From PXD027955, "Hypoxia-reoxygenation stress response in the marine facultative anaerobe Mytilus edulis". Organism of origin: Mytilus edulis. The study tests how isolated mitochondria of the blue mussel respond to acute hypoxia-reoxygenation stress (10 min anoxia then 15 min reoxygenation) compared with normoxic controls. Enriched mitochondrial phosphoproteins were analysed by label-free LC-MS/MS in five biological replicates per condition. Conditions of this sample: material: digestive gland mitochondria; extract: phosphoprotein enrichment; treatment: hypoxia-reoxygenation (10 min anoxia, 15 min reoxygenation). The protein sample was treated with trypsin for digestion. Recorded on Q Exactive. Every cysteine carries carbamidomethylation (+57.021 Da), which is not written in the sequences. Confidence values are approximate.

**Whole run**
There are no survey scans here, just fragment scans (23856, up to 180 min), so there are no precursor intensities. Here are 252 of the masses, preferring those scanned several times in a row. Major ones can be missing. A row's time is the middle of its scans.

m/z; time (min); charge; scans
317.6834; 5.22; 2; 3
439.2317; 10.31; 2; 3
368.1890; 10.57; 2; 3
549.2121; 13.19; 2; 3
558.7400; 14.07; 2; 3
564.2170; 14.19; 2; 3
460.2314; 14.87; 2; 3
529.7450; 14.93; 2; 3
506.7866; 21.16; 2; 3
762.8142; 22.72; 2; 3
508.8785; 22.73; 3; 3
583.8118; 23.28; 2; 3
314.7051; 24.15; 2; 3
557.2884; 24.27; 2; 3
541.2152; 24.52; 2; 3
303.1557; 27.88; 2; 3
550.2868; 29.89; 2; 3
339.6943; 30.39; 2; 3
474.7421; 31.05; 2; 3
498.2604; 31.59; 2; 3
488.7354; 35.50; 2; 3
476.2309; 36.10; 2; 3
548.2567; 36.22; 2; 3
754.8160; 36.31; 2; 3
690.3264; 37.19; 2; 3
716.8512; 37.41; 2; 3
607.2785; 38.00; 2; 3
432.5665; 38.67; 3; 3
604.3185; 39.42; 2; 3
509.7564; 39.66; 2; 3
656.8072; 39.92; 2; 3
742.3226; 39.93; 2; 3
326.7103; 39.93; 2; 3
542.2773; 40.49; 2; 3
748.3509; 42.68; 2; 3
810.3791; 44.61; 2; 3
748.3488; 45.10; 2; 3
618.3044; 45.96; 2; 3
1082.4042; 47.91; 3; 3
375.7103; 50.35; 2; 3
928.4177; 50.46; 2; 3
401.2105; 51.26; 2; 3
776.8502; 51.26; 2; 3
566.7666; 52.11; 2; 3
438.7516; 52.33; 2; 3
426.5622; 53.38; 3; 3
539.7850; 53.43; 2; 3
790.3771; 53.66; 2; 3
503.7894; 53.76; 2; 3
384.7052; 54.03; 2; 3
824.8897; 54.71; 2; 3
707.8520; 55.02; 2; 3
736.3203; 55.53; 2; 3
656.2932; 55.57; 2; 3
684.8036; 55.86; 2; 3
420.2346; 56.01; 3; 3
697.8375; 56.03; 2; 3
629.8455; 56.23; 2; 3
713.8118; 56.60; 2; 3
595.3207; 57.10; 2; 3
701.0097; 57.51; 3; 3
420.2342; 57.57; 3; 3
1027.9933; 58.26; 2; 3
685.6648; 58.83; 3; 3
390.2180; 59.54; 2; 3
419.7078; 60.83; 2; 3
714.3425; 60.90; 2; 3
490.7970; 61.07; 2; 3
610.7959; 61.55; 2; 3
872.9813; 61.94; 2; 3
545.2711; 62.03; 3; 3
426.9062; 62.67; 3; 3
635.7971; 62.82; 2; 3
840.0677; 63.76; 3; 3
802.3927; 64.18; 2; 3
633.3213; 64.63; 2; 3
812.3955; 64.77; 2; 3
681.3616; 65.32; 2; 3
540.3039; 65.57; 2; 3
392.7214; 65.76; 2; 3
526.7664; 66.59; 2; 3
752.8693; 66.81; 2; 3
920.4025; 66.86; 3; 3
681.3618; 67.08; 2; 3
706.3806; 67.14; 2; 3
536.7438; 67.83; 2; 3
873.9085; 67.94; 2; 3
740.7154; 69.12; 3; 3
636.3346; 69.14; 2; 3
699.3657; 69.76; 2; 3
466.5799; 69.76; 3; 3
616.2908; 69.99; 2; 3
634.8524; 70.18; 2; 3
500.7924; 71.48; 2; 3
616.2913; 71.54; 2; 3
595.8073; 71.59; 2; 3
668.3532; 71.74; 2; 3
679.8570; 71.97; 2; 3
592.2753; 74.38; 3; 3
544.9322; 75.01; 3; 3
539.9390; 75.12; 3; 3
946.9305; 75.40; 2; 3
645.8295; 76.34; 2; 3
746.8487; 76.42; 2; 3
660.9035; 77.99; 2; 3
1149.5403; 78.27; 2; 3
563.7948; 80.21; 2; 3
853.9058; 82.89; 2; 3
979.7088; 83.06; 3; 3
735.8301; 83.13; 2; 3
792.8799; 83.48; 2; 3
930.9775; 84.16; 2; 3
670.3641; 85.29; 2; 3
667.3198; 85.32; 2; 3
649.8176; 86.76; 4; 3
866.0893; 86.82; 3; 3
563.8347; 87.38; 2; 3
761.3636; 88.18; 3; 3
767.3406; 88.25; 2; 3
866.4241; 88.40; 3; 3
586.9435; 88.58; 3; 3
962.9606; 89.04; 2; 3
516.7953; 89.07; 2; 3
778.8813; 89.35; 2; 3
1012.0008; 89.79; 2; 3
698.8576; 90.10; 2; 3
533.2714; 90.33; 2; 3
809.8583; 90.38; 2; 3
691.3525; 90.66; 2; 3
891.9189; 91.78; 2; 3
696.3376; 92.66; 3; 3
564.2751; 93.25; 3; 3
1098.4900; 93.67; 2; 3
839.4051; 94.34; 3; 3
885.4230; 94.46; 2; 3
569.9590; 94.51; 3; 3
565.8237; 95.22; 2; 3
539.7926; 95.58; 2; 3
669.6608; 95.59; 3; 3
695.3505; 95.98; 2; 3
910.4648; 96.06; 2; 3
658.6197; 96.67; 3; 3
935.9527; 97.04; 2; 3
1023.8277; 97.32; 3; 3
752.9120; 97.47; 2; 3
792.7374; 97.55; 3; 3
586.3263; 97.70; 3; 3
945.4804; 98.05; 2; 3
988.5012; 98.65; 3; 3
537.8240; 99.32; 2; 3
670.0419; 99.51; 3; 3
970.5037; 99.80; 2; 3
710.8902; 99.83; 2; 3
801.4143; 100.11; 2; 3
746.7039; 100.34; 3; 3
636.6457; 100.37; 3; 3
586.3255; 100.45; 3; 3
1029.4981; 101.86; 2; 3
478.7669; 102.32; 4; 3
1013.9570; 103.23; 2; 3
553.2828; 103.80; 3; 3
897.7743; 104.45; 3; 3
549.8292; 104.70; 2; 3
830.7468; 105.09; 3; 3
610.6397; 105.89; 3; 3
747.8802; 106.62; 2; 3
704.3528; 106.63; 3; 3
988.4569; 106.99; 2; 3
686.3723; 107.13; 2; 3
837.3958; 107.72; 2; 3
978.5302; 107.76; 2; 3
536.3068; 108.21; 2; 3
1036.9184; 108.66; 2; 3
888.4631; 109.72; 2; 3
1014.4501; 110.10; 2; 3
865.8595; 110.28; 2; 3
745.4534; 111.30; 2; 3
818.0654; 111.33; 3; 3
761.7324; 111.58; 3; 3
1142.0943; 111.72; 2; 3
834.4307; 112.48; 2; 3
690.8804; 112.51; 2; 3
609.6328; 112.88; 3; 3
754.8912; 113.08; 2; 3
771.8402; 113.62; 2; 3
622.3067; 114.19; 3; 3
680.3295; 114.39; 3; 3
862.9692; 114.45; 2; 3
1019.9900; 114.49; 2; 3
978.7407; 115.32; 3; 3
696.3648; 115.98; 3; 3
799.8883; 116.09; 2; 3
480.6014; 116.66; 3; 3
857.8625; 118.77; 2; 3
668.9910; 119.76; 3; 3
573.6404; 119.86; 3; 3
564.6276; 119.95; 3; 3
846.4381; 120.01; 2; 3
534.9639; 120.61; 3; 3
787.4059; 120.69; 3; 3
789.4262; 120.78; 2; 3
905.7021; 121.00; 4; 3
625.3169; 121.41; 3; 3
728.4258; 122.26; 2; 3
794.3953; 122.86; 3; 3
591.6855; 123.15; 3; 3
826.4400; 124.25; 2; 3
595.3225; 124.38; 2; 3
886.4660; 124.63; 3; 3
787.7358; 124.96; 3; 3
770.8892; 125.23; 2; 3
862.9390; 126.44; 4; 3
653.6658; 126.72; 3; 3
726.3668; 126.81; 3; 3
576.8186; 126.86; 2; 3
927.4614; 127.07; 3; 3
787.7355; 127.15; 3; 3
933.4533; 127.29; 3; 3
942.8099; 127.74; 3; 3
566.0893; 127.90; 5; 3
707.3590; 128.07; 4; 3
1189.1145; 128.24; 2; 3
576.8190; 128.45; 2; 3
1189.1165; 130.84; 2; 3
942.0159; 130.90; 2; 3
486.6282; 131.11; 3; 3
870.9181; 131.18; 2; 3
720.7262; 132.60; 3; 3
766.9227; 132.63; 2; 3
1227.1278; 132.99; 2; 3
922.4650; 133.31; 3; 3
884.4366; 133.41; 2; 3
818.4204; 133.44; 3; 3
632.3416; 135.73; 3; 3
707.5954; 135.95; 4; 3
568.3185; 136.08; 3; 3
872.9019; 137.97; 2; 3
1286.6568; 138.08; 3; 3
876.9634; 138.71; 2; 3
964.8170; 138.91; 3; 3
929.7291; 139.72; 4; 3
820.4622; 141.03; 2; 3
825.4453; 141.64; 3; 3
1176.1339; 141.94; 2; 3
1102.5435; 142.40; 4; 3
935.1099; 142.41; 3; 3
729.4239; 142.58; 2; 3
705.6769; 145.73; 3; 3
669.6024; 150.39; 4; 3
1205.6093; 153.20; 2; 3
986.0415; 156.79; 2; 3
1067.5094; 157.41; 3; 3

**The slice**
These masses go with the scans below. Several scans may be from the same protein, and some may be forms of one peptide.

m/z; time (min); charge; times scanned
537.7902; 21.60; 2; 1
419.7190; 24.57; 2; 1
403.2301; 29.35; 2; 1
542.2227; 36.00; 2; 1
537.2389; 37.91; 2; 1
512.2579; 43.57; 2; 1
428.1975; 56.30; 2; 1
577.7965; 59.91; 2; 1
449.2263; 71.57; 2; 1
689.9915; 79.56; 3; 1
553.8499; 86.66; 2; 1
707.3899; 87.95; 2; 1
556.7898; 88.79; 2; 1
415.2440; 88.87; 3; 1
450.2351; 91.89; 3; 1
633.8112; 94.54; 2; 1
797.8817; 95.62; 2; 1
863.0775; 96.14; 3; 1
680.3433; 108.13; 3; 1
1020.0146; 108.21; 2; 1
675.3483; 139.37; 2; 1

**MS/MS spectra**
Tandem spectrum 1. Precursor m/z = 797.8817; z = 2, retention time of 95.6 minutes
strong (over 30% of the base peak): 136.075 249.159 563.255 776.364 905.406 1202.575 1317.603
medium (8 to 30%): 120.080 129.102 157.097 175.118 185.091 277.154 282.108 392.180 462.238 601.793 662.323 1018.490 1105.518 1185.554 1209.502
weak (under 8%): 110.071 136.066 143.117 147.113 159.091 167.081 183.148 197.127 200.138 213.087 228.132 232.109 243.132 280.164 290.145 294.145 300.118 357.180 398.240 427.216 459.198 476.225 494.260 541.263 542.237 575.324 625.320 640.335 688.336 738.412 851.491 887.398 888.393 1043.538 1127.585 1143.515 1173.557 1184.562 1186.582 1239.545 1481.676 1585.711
Call: IYDPSLENVSWDR selected as M+1
Reliability: 99%
Runners-up: none
Protein: 5'-nucleotidase domain-containing protein 3,5'-nucleotidase domain-containing protein 2 (MEDL_45069, A0A8S3TFP5)
Ion assignments:
  175.12 y1
  290.15 y2
  476.23 y3
  563.26 y4
  662.32 y5
  776.36 y6
  905.41 y7
  1018.49 y8
  1105.52 y9
  1202.58 y10
  601.79 y10²⁺
  1317.60 y11
  277.15 b2
  392.18 b3
  459.20 y3-NH3
  887.40 y7-H2O
  1184.56 y10-H2O
  1185.55 y10-NH3
  249.16 a2
  157.10 internal PS-CO
  167.08 internal PS-H2O
  185.09 internal PS
  213.09 internal DP
  243.13 internal LE
  282.11 internal DPS-H2O
  300.12 internal DPS
  427.22 internal PSLE
  541.26 internal PSLEN
  136.08 Imm-Y
  159.09 Imm-W
  888.39 y7-H2O 13C

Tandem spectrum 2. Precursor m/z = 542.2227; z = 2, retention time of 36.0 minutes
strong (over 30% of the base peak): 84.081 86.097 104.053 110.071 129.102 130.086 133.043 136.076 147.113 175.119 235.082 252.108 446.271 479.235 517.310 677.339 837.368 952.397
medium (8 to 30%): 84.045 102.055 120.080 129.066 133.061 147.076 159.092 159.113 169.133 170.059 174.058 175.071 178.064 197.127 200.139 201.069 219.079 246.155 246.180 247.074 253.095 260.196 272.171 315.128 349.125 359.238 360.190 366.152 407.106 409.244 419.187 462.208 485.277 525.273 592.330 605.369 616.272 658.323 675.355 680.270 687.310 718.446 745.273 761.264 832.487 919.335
Call: MDCCASIAR
Reliability: 99%
Runners-up: none
Protein: Tetraspanin (MEDL_65061, A0A8S3V7D8)
Ion assignments:
  175.12 y1
  246.16 y2
  359.24 y3
  446.27 y4
  517.31 y5
  677.34 y6
  837.37 y7
  419.19 y7²⁺
  952.40 y8
  247.07 b2
  407.11 b3
  219.08 a2
  86.10 Imm-L/I
  104.05 Imm-M
  133.04 Imm-C(cam)
Probable second peptide in the scan: NHNLPVYVK, charge 2, m/z 542.30; its peaks: y1 147.11, y2 246.18, b2 252.11, b3 366.15, y3 409.24, b4 479.24, y5 605.37, b6 675.36, y6 718.45, y7 832.49

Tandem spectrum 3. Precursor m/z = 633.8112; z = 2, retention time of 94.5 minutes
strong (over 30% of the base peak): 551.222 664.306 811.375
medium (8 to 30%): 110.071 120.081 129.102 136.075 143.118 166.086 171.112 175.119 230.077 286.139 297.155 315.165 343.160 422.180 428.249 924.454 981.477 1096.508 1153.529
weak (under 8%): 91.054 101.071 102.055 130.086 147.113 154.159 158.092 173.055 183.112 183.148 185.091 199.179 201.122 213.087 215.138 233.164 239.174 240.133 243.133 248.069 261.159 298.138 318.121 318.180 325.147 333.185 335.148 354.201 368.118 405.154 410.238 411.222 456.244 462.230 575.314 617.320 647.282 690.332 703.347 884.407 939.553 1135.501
Call: LGDGLFLESCR
Reliability: 99%
Runners-up: none
Protein: Isocitrate dehydrogenase [NAD] subunit, mitochondrial (MEDL_25623, A0A8S3RXX1)
Ion assignments:
  175.12 y1
  335.15 y2
  422.18 y3
  551.22 y4
  664.31 y5
  811.38 y6
  924.45 y7
  981.48 y8
  1096.51 y9
  1153.53 y10
  171.11 b2
  286.14 b3
  343.16 b4
  456.24 b5
  158.09 y1-NH3
  318.12 y2-NH3
  405.15 y3-NH3
  647.28 y5-NH3
  325.15 b4-H2O
  143.12 a2
  315.17 a4
  428.25 a5
  173.06 internal GD
  215.14 internal LE-CO
  230.08 internal GDG
  233.16 internal LF-CO
  243.13 internal LE
  248.07 internal SC
  261.16 internal LF
  318.18 internal GLF
  102.06 Imm-E
  120.08 Imm-F

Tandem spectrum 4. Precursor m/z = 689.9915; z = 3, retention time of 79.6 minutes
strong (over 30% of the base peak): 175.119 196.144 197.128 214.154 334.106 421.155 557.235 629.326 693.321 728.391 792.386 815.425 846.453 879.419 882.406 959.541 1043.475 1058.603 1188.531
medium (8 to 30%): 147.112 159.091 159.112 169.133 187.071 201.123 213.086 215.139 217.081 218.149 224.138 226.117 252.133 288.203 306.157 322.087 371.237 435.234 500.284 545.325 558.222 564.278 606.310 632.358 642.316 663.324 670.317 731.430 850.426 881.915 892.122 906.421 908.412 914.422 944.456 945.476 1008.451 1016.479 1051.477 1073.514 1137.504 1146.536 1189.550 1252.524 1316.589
Call: QLGEM[Oxidation]IKDEESVEEM[Oxidation]LR
Reliability: 99%
Runners-up: none
Protein: 5MP1/2-like HEAT domain-containing protein (MEDL_25034, A0A8S3RS40)
Ion assignments:
  175.12 y1
  288.20 y2
  435.23 y3
  564.28 y4
  693.32 y5
  792.39 y6
  879.42 y7
  1008.45 y8
  1137.50 y9
  1252.52 y10
  1189.55 b10
  371.24 y3-CH4SO
  500.28 y4-CH4SO
  629.33 y5-CH4SO
  728.39 y6-CH4SO
  815.43 y7-CH4SO
  1188.53 y10-CH4SO
  224.14 b2-H2O
  557.24 b5-H2O
  558.22 b5-NH3
  670.32 b6-H2O
  914.42 b8-NH3
  1043.48 b9-NH3
  214.15 a2
  334.11 internal GEM[Oxidation]

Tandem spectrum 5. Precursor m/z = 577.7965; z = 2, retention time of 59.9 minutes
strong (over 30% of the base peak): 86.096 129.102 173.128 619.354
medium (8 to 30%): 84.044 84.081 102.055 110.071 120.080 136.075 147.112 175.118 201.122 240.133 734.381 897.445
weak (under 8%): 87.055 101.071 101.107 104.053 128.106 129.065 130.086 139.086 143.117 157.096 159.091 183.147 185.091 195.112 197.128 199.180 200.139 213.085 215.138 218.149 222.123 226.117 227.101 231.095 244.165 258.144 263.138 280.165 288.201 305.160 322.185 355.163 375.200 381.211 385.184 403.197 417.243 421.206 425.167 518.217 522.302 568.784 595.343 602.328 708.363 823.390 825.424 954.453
Call: EKYDPSLFR
Reliability: 99%
Runners-up: none
Protein: 5MP1/2-like HEAT domain-containing protein (MEDL_25034, A0A8S3RS40)
Ion assignments:
  175.12 y1
  322.19 y2
  522.30 y4
  619.35 y5
  734.38 y6
  897.45 y7
  258.14 b2
  421.21 b3
  305.16 y2-NH3
  602.33 y5-NH3
  240.13 b2-H2O
  403.20 b3-H2O
  518.22 b4-H2O
  102.06 a1
  568.78 prec-H2O²⁺
  157.10 internal PS-CO
  173.13 internal SL-CO
  185.09 internal PS
  201.12 internal SL
  213.09 internal DP
  84.04 Imm-E-H2O
  84.08 Imm-K-NH3
  86.10 Imm-L/I
  101.11 Imm-K
  120.08 Imm-F
  136.08 Imm-Y

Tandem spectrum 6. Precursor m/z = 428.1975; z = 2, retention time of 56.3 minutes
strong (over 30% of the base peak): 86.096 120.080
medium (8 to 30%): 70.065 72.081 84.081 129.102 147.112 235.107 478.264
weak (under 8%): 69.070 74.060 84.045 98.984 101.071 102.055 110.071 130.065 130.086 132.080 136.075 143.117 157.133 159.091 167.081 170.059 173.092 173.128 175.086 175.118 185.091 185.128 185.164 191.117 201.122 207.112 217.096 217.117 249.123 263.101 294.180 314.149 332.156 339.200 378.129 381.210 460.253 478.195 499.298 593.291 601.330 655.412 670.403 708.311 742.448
Call: FDDPSFK
Reliability: 99%
Runners-up: none
Protein: Isocitrate dehydrogenase [NAD] subunit, mitochondrial (MEDL_25623, A0A8S3RXX1)
Ion assignments:
  147.11 y1
  294.18 y2
  381.21 y3
  478.26 y4
  593.29 y5
  708.31 y6
  263.10 b2
  378.13 b3
  129.10 y1-H2O
  130.09 y1-NH3
  460.25 y4-H2O
  235.11 a2
  167.08 internal PS-H2O
  185.09 internal PS
  70.07 Imm-P
  84.08 Imm-K-NH3
  120.08 Imm-F

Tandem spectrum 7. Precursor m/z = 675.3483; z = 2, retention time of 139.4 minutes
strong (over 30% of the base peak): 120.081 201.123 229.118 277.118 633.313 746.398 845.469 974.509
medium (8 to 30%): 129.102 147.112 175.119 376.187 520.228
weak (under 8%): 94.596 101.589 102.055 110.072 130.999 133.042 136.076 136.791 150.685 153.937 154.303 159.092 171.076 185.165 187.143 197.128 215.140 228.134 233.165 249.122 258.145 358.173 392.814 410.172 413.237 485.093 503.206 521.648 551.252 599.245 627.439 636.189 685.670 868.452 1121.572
Call: DLFEVIICNAR
Reliability: 99%
Runners-up: none
Protein: 5'-nucleotidase domain-containing protein 3,5'-nucleotidase domain-containing protein 2 (MEDL_45069, A0A8S3TFP5)
Ion assignments:
  175.12 y1
  520.23 y4
  633.31 y5
  746.40 y6
  845.47 y7
  974.51 y8
  1121.57 y9
  229.12 b2
  376.19 b3
  503.21 y4-NH3
  358.17 b3-H2O
  201.12 a2
  249.12 internal FE-CO
  277.12 internal FE
  102.06 Imm-E
  120.08 Imm-F
  133.04 Imm-C(cam)

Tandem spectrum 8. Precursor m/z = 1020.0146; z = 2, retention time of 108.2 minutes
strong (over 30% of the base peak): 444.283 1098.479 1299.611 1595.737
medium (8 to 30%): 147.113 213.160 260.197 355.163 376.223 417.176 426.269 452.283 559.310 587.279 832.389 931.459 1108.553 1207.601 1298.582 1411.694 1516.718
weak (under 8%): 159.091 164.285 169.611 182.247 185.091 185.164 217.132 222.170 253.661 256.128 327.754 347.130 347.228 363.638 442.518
Call: VLYFGDHVYSDLADPSLK
Reliability: 99%
Runners-up: none
Protein: 5'-nucleotidase domain-containing protein 3,5'-nucleotidase domain-containing protein 2 (MEDL_45069, A0A8S3TFP5)
Ion assignments:
  147.11 y1
  260.20 y2
  347.23 y3
  444.28 y4
  559.31 y5
  1108.55 y10
  1516.72 y14
  213.16 b2
  376.22 b3
  832.39 b7
  931.46 b8
  1595.74 b14
  426.27 y4-H2O
  185.16 a2
  185.09 internal PS

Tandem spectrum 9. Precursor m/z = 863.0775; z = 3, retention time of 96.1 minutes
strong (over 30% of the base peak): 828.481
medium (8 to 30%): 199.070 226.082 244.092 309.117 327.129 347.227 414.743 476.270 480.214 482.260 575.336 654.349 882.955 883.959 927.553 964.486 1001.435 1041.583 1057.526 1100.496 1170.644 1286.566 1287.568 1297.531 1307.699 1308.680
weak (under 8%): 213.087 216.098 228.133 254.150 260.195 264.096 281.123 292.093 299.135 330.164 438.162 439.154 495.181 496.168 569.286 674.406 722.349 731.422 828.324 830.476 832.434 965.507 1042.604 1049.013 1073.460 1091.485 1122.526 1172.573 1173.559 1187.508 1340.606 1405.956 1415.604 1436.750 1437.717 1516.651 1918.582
Call: ENTEGEYTNLEHENVPGVVESLK
Reliability: 99%
Runners-up: none
Protein: Isocitrate dehydrogenase [NAD] subunit, mitochondrial (MEDL_25623, A0A8S3RXX1)
Ion assignments:
  260.20 y2
  347.23 y3
  476.27 y4
  575.34 y5
  674.41 y6
  731.42 y7
  828.48 y8
  414.74 y8²⁺
  927.55 y9
  1041.58 y10
  1170.64 y11
  1307.70 y12
  654.35 y12²⁺
  1436.75 y13
  832.43 y15²⁺
  882.96 y16²⁺
  964.49 y17²⁺
  1057.53 y19²⁺
  1172.57 y21²⁺
  244.09 b2
  1049.01 y19-NH3²⁺
  226.08 b2-H2O
  327.13 b3-H2O
  216.10 a2
  228.13 internal NL
  254.15 internal VPG
  330.16 internal ESL
  482.26 internal PGVVE

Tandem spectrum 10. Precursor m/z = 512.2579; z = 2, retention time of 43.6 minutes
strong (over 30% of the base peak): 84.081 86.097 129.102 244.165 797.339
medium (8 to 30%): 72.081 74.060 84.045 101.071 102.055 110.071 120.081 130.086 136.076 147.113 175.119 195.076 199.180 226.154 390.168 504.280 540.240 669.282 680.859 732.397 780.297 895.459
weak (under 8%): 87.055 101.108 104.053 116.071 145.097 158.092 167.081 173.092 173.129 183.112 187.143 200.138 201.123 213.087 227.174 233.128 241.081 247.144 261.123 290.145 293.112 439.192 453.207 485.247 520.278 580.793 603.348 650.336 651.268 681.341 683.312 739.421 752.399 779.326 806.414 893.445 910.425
Call: LLQESYDR
Reliability: 99%
Runners-up: none
Protein: YME1 (MEDL_1413, A0A8S3PPS5)
Ion assignments:
  175.12 y1
  290.15 y2
  453.21 y3
  540.24 y4
  669.28 y5
  797.34 y6
  910.43 y7
  227.17 b2
  158.09 y1-NH3
  651.27 y5-H2O
  779.33 y6-H2O
  390.17 y6-H2O²⁺
  199.18 a2
  84.05 Imm-E-H2O
  86.10 Imm-L/I
  101.07 Imm-Q
  102.06 Imm-E
  136.08 Imm-Y

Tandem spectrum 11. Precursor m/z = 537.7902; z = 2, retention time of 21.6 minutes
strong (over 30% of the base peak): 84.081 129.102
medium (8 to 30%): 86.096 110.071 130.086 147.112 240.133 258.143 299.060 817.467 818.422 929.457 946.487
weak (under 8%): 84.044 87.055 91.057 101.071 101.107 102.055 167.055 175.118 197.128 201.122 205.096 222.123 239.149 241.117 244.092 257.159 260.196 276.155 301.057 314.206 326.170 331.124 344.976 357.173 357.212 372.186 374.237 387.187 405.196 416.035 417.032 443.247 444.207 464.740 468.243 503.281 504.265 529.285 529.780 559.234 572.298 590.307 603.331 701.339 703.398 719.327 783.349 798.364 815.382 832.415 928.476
Call: KQDLSENIK
Reliability: 90%
Runners-up: none
Protein: EGF-like domain-containing protein (MEDL_18964, A0A8S3R9J6)
Ion assignments:
  147.11 y1
  260.20 y2
  374.24 y3
  503.28 y4
  590.31 y5
  703.40 y6
  818.42 y7
  946.49 y8
  257.16 b2
  372.19 b3
  572.30 b5
  701.34 b6
  815.38 b7
  928.48 b8
  464.74 b8²⁺
  129.10 y1-H2O
  130.09 y1-NH3
  357.21 y3-NH3
  929.46 y8-NH3
  239.15 b2-H2O
  240.13 b2-NH3
  468.24 b4-NH3
  798.36 b7-NH3
  101.11 a1
  529.29 prec-NH3²⁺
  331.12 internal SEN
  357.17 internal QDL
  444.21 internal QDLS
  84.04 Imm-E-H2O
  84.08 Imm-K-NH3
  86.10 Imm-L/I
  87.06 Imm-N
  101.07 Imm-Q
  102.06 Imm-E
Probable second peptide in the scan: KETIVVEEK, charge 2, m/z 537.81; its peaks: b2 258.14, y2 276.16, y3 405.20, y4 504.27, y5 603.33, y7 817.47

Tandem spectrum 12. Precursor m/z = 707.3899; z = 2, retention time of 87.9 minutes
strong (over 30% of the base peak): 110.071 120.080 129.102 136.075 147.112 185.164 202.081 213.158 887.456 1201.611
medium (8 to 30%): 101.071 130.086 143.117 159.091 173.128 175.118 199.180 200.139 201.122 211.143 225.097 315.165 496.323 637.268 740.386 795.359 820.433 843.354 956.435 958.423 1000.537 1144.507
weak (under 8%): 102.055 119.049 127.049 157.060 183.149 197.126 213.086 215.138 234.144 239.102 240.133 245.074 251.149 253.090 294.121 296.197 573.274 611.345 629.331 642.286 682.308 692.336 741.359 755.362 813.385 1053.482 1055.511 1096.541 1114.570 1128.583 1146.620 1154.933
Call: VLSNLFEDHLVK
Reliability: 99%
Runners-up: none
Protein: 5MP1/2-like HEAT domain-containing protein (MEDL_25034, A0A8S3RS40)
Ion assignments:
  147.11 y1
  496.32 y4
  611.35 y5
  740.39 y6
  887.46 y7
  1000.54 y8
  1114.57 y9
  1201.61 y10
  213.16 b2
  1055.51 b9
  129.10 y1-H2O
  130.09 y1-NH3
  185.16 a2
  173.13 internal LS-CO
  201.12 internal LS
  202.08 internal SN
  225.10 internal DH-CO
  245.07 internal ED
  251.15 internal HL
  253.09 internal DH
  315.17 internal LSN
  102.06 Imm-E
  110.07 Imm-H
  120.08 Imm-F

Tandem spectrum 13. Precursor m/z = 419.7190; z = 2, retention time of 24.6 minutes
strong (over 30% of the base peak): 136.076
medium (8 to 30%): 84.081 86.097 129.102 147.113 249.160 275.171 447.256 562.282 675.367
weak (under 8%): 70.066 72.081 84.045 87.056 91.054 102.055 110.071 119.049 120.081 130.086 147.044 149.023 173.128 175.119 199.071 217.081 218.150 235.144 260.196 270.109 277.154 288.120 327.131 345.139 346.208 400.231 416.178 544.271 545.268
Call: YLDTAGAK
Reliability: 99%
Runners-up: none
Protein: 5MP1/2-like HEAT domain-containing protein (MEDL_25034, A0A8S3RS40)
Ion assignments:
  147.11 y1
  218.15 y2
  275.17 y3
  346.21 y4
  447.26 y5
  562.28 y6
  675.37 y7
  277.15 b2
  129.10 y1-H2O
  130.09 y1-NH3
  544.27 y6-H2O
  249.16 a2
  199.07 internal DT-H2O
  217.08 internal DT
  270.11 internal DTA-H2O
  288.12 internal DTA
  345.14 internal DTAG
  84.08 Imm-K-NH3
  86.10 Imm-L/I
  136.08 Imm-Y

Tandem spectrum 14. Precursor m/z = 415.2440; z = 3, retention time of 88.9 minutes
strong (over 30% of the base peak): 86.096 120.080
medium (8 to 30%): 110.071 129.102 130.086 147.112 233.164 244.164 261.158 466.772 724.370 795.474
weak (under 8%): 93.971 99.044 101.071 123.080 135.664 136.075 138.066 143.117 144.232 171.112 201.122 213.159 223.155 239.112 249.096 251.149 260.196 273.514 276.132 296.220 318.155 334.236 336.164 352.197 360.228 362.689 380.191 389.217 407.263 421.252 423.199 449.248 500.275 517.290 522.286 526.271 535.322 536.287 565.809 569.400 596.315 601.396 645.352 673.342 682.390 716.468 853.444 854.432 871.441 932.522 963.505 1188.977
Call: IPTHLFQFIK
Reliability: 98%
Runners-up: none
Protein: TROVE2 (MEDL_38761, A0A8S3SX78)
Ion assignments:
  147.11 y1
  260.20 y2
  407.26 y3
  535.32 y4
  682.39 y5
  795.47 y6
  466.77 y7²⁺
  517.29 y8²⁺
  449.25 b4
  129.10 y1-H2O
  130.09 y1-NH3
  421.25 a4
  223.16 internal HL-CO
  233.16 internal LF-CO
  239.11 internal TH
  251.15 internal HL
  261.16 internal LF
  276.13 internal FQ
  318.16 internal PTH-H2O
  336.16 internal PTH
  352.20 internal THL
  389.22 internal LFQ
  423.20 internal FQF
  536.29 internal LFQF
  596.32 internal PTHLF
  724.37 internal PTHLFQ
  86.10 Imm-L/I
  101.07 Imm-Q
  110.07 Imm-H
  120.08 Imm-F

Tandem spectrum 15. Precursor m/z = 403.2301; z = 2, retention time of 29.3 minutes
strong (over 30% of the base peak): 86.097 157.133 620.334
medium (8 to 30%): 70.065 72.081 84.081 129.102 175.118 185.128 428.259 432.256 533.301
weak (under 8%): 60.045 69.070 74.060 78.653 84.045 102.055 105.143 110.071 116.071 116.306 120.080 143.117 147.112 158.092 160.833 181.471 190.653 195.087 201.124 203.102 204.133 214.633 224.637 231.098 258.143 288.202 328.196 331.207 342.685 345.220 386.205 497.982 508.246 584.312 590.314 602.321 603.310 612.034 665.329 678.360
Call: AISTSGIR selected as M+1
Reliability: 90%
Runners-up: none
Protein: 5MP1/2-like HEAT domain-containing protein (MEDL_25034, A0A8S3RS40)
Ion assignments:
  175.12 y1
  288.20 y2
  345.22 y3
  432.26 y4
  533.30 y5
  620.33 y6
  185.13 b2
  158.09 y1-NH3
  328.20 y3-NH3
  602.32 y6-H2O
  603.31 y6-NH3
  157.13 a2
  201.12 internal IS
  258.14 internal SGI
  60.05 Imm-S
  74.06 Imm-T
  86.10 Imm-L/I

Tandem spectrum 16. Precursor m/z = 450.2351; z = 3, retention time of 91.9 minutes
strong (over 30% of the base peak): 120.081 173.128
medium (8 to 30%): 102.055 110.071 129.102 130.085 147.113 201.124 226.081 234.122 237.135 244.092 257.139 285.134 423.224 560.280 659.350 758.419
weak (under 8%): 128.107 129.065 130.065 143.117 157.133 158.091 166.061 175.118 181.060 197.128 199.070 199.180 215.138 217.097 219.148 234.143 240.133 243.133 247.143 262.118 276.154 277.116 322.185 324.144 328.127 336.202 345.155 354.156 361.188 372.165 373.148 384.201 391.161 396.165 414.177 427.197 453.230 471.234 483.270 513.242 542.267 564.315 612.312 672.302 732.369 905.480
Call: SLENFVVHFEK
Reliability: 99%
Runners-up: none
Protein: 5MP1/2-like HEAT domain-containing protein (MEDL_25034, A0A8S3RS40)
Ion assignments:
  147.11 y1
  276.15 y2
  423.22 y3
  560.28 y4
  659.35 y5
  758.42 y6
  905.48 y7
  201.12 b2
  129.10 y1-H2O
  130.09 y1-NH3
  542.27 y4-H2O
  173.13 a2
  215.14 internal LE-CO
  219.15 internal FV-CO
  226.08 internal EN-H2O
  234.12 internal NF-CO
  237.14 internal VH
  243.13 internal LE
  244.09 internal EN
  247.14 internal FV
  257.14 internal HF-CO
  262.12 internal NF
  277.12 internal FE
  285.13 internal HF
  336.20 internal VVH
  361.19 internal NFV
  373.15 internal ENF-H2O
  384.20 internal VHF
  391.16 internal ENF
  396.17 internal HFE-H2O
  414.18 internal HFE
  483.27 internal FVVH
  513.24 internal VHFE
  102.06 Imm-E
  110.07 Imm-H
  120.08 Imm-F

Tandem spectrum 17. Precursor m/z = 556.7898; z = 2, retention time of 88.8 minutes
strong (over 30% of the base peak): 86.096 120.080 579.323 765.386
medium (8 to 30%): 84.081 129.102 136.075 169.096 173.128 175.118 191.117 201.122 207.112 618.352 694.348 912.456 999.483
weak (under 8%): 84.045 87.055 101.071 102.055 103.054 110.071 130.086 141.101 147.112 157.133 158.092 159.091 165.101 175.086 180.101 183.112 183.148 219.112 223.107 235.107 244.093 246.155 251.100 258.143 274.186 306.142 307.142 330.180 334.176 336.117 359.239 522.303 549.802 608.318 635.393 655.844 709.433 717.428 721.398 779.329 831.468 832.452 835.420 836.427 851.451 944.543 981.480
Call: ISFADGYLAR
Reliability: 99%
Runners-up: none
Protein: YME1 (MEDL_1413, A0A8S3PPS5)
Ion assignments:
  175.12 y1
  246.16 y2
  359.24 y3
  522.30 y4
  579.32 y5
  694.35 y6
  765.39 y7
  912.46 y8
  999.48 y9
  201.12 b2
  158.09 y1-NH3
  981.48 y9-H2O
  183.11 b2-H2O
  330.18 b3-H2O
  173.13 a2
  191.12 internal FA-CO
  207.11 internal SF-CO
  219.11 internal FA
  235.11 internal SF
  244.09 internal ADG
  306.14 internal SFA
  334.18 internal GYL
  336.12 internal DGY
  86.10 Imm-L/I
  120.08 Imm-F
  136.08 Imm-Y

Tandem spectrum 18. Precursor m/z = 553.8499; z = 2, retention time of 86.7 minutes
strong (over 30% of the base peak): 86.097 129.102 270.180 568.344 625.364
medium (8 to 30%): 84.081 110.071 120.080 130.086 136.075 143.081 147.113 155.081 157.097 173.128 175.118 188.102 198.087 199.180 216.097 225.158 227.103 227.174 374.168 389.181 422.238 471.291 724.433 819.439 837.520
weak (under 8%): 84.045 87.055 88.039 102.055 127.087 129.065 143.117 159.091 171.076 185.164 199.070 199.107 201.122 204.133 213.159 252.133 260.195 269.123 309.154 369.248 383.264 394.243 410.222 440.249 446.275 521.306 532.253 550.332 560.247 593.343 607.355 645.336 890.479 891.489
Call: GVLLVGPPGIGK
Reliability: 99%
Runners-up: none
Protein: YME1 (MEDL_1413, A0A8S3PPS5)
Ion assignments:
  147.11 y1
  204.13 y2
  471.29 y5
  568.34 y6
  625.36 y7
  724.43 y8
  837.52 y9
  157.10 b2
  270.18 b3
  383.26 b4
  130.09 y1-NH3
  129.10 a2
  127.09 internal GP-CO
  155.08 internal GP
  185.16 internal VL-CO
  199.18 internal LL-CO
  213.16 internal VL
  227.17 internal LL
  252.13 internal GPP
  309.15 internal GPPG
  422.24 internal PPGIG
  84.08 Imm-K-NH3
  86.10 Imm-L/I

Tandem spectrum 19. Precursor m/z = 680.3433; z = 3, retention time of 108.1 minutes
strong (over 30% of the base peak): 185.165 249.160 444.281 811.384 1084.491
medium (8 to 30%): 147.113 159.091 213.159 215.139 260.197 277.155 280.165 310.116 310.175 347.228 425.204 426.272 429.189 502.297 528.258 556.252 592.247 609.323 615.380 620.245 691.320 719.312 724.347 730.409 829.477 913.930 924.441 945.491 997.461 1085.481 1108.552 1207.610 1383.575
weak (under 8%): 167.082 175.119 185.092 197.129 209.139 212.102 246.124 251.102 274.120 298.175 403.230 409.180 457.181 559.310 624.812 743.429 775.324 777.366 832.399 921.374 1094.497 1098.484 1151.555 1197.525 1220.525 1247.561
Same neutral mass as scan 8, in a different charge state and at about the same time. The peaks in common include that scan's b2, b7, y1, y2, y3, y4, y5 and y10.
Call: VLYFGDHVYSDLADPSLK
Reliability: 99%
Runners-up: none
Protein: 5'-nucleotidase domain-containing protein 3,5'-nucleotidase domain-containing protein 2 (MEDL_45069, A0A8S3TFP5)
Ion assignments:
  147.11 y1
  260.20 y2
  347.23 y3
  444.28 y4
  559.31 y5
  743.43 y7
  945.49 y9
  1108.55 y10
  1207.61 y11
  913.93 y16²⁺
  213.16 b2
  832.40 b7
  426.27 y4-H2O
  185.17 a2
  280.17 internal PSL-H2O
  298.18 internal PSL
  310.12 internal GDH
  409.18 internal GDHV
  457.18 internal FGDH

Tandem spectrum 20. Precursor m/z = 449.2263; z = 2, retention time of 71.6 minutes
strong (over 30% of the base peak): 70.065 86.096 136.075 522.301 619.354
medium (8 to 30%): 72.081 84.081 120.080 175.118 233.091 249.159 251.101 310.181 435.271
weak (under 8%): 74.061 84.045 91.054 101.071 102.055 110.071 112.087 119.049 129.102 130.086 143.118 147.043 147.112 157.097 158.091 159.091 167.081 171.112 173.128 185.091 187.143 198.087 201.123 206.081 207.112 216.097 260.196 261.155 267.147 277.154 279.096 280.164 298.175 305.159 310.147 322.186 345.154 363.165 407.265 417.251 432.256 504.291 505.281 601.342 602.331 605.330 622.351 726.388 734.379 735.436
Compared with scan 5, the neutral mass is about 257.14 Da lighter. The peaks in common include that scan's y1, y2, y4, y5 and y6.
Call: YDPSLFR
Reliability: 99%
Runners-up: none
Protein: 5MP1/2-like HEAT domain-containing protein (MEDL_25034, A0A8S3RS40)
Ion assignments:
  175.12 y1
  322.19 y2
  435.27 y3
  522.30 y4
  619.35 y5
  310.18 y5²⁺
  734.38 y6
  279.10 b2
  158.09 y1-NH3
  305.16 y2-NH3
  504.29 y4-H2O
  601.34 y5-H2O
  602.33 y5-NH3
  251.10 a2
  157.10 internal PS-CO
  167.08 internal PS-H2O
  173.13 internal SL-CO
  185.09 internal PS
  201.12 internal SL
  280.16 internal PSL-H2O
  298.18 internal PSL
  70.07 Imm-P
  86.10 Imm-L/I
  112.09 Imm-R-NH3
  120.08 Imm-F
  136.08 Imm-Y

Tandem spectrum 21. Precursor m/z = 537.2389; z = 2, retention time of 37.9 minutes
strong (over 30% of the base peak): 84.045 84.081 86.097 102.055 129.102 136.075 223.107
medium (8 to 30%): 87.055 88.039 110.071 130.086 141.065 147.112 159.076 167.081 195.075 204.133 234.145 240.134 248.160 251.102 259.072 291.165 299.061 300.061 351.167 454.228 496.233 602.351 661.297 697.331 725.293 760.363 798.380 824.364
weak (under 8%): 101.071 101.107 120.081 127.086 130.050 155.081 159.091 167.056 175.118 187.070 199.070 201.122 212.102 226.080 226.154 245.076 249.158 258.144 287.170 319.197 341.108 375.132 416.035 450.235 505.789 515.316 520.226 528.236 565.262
Call: QM[Oxidation]TGWYGSK
Reliability: 99%
Runners-up: none
Protein: 5'-nucleotidase domain-containing protein 3,5'-nucleotidase domain-containing protein 2 (MEDL_45069, A0A8S3TFP5)
Ion assignments:
  147.11 y1
  234.15 y2
  291.17 y3
  454.23 y4
  697.33 y6
  798.38 y7
  129.10 y1-H2O
  130.09 y1-NH3
  212.10 b2-CH4SO
  259.07 b2-NH3
  101.07 a1
  528.24 prec-H2O²⁺
  84.05 Imm-Q-NH3
  84.08 Imm-K-NH3
  101.11 Imm-K
  136.08 Imm-Y
  159.09 Imm-W

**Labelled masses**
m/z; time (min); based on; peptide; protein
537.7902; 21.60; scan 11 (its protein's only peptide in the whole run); KQDLSENIK; EGF-like domain-containing protein (A0A8S3R9J6) (rests on one peptide)
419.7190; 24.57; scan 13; YLDTAGAK; 5MP1/2-like HEAT domain-containing protein (A0A8S3RS40)
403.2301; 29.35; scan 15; AISTSGIR selected as M+1; 5MP1/2-like HEAT domain-containing protein (A0A8S3RS40)
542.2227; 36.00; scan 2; MDCCASIAR; Tetraspanin (A0A8S3V7D8)
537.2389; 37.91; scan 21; QM[Oxidation]TGWYGSK; 5'-nucleotidase domain-containing protein 3,5'-nucleotidase domain-containing protein 2 (A0A8S3TFP5)
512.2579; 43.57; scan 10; LLQESYDR; YME1 (A0A8S3PPS5)
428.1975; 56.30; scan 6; FDDPSFK; Isocitrate dehydrogenase [NAD] subunit, mitochondrial (A0A8S3RXX1)
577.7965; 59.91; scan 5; EKYDPSLFR; 5MP1/2-like HEAT domain-containing protein (A0A8S3RS40)
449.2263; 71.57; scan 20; YDPSLFR; 5MP1/2-like HEAT domain-containing protein (A0A8S3RS40)
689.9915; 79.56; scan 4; QLGEM[Oxidation]IKDEESVEEM[Oxidation]LR; 5MP1/2-like HEAT domain-containing protein (A0A8S3RS40)
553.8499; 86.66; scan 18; GVLLVGPPGIGK; YME1 (A0A8S3PPS5)
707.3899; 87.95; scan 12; VLSNLFEDHLVK; 5MP1/2-like HEAT domain-containing protein (A0A8S3RS40)
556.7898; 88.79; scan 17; ISFADGYLAR; YME1 (A0A8S3PPS5)
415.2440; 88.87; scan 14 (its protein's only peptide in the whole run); IPTHLFQFIK; TROVE2 (A0A8S3SX78) (rests on one peptide)
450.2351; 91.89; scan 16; SLENFVVHFEK; 5MP1/2-like HEAT domain-containing protein (A0A8S3RS40)
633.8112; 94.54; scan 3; LGDGLFLESCR; Isocitrate dehydrogenase [NAD] subunit, mitochondrial (A0A8S3RXX1)
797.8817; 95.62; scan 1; IYDPSLENVSWDR selected as M+1; 5'-nucleotidase domain-containing protein 3,5'-nucleotidase domain-containing protein 2 (A0A8S3TFP5)
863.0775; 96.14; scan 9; ENTEGEYTNLEHENVPGVVESLK; Isocitrate dehydrogenase [NAD] subunit, mitochondrial (A0A8S3RXX1)
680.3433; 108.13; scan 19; VLYFGDHVYSDLADPSLK; 5'-nucleotidase domain-containing protein 3,5'-nucleotidase domain-containing protein 2 (A0A8S3TFP5)
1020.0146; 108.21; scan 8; VLYFGDHVYSDLADPSLK; 5'-nucleotidase domain-containing protein 3,5'-nucleotidase domain-containing protein 2 (A0A8S3TFP5)
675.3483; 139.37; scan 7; DLFEVIICNAR; 5'-nucleotidase domain-containing protein 3,5'-nucleotidase domain-containing protein 2 (A0A8S3TFP5)

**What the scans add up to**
- Scans 1, 7, 8, 19 and 21: 4 peptides of 5'-nucleotidase domain-containing protein 3,5'-nucleotidase domain-containing protein 2 (MEDL_45069, A0A8S3TFP5). These scans cover residues 301-311, 325-337 and 357-383 of its 515 residues.
- Scans 3, 6 and 9: 3 peptides of Isocitrate dehydrogenase [NAD] subunit, mitochondrial (MEDL_25623, A0A8S3RXX1). These scans cover residues 115-121, 160-182 and 219-229 of its 395 residues.
- Scans 4, 5, 12, 13, 15, 16 and 20: 7 peptides of 5MP1/2-like HEAT domain-containing protein (MEDL_25034, A0A8S3RS40). These scans cover residues 24-32, 52-59, 171-182, 229-239, 251-258 and 264-280 of its 313 residues.
- Scans 10, 17 and 18: 3 peptides of YME1 (MEDL_1413, A0A8S3PPS5). These scans cover residues 215-224, 326-337 and 687-694 of its 739 residues.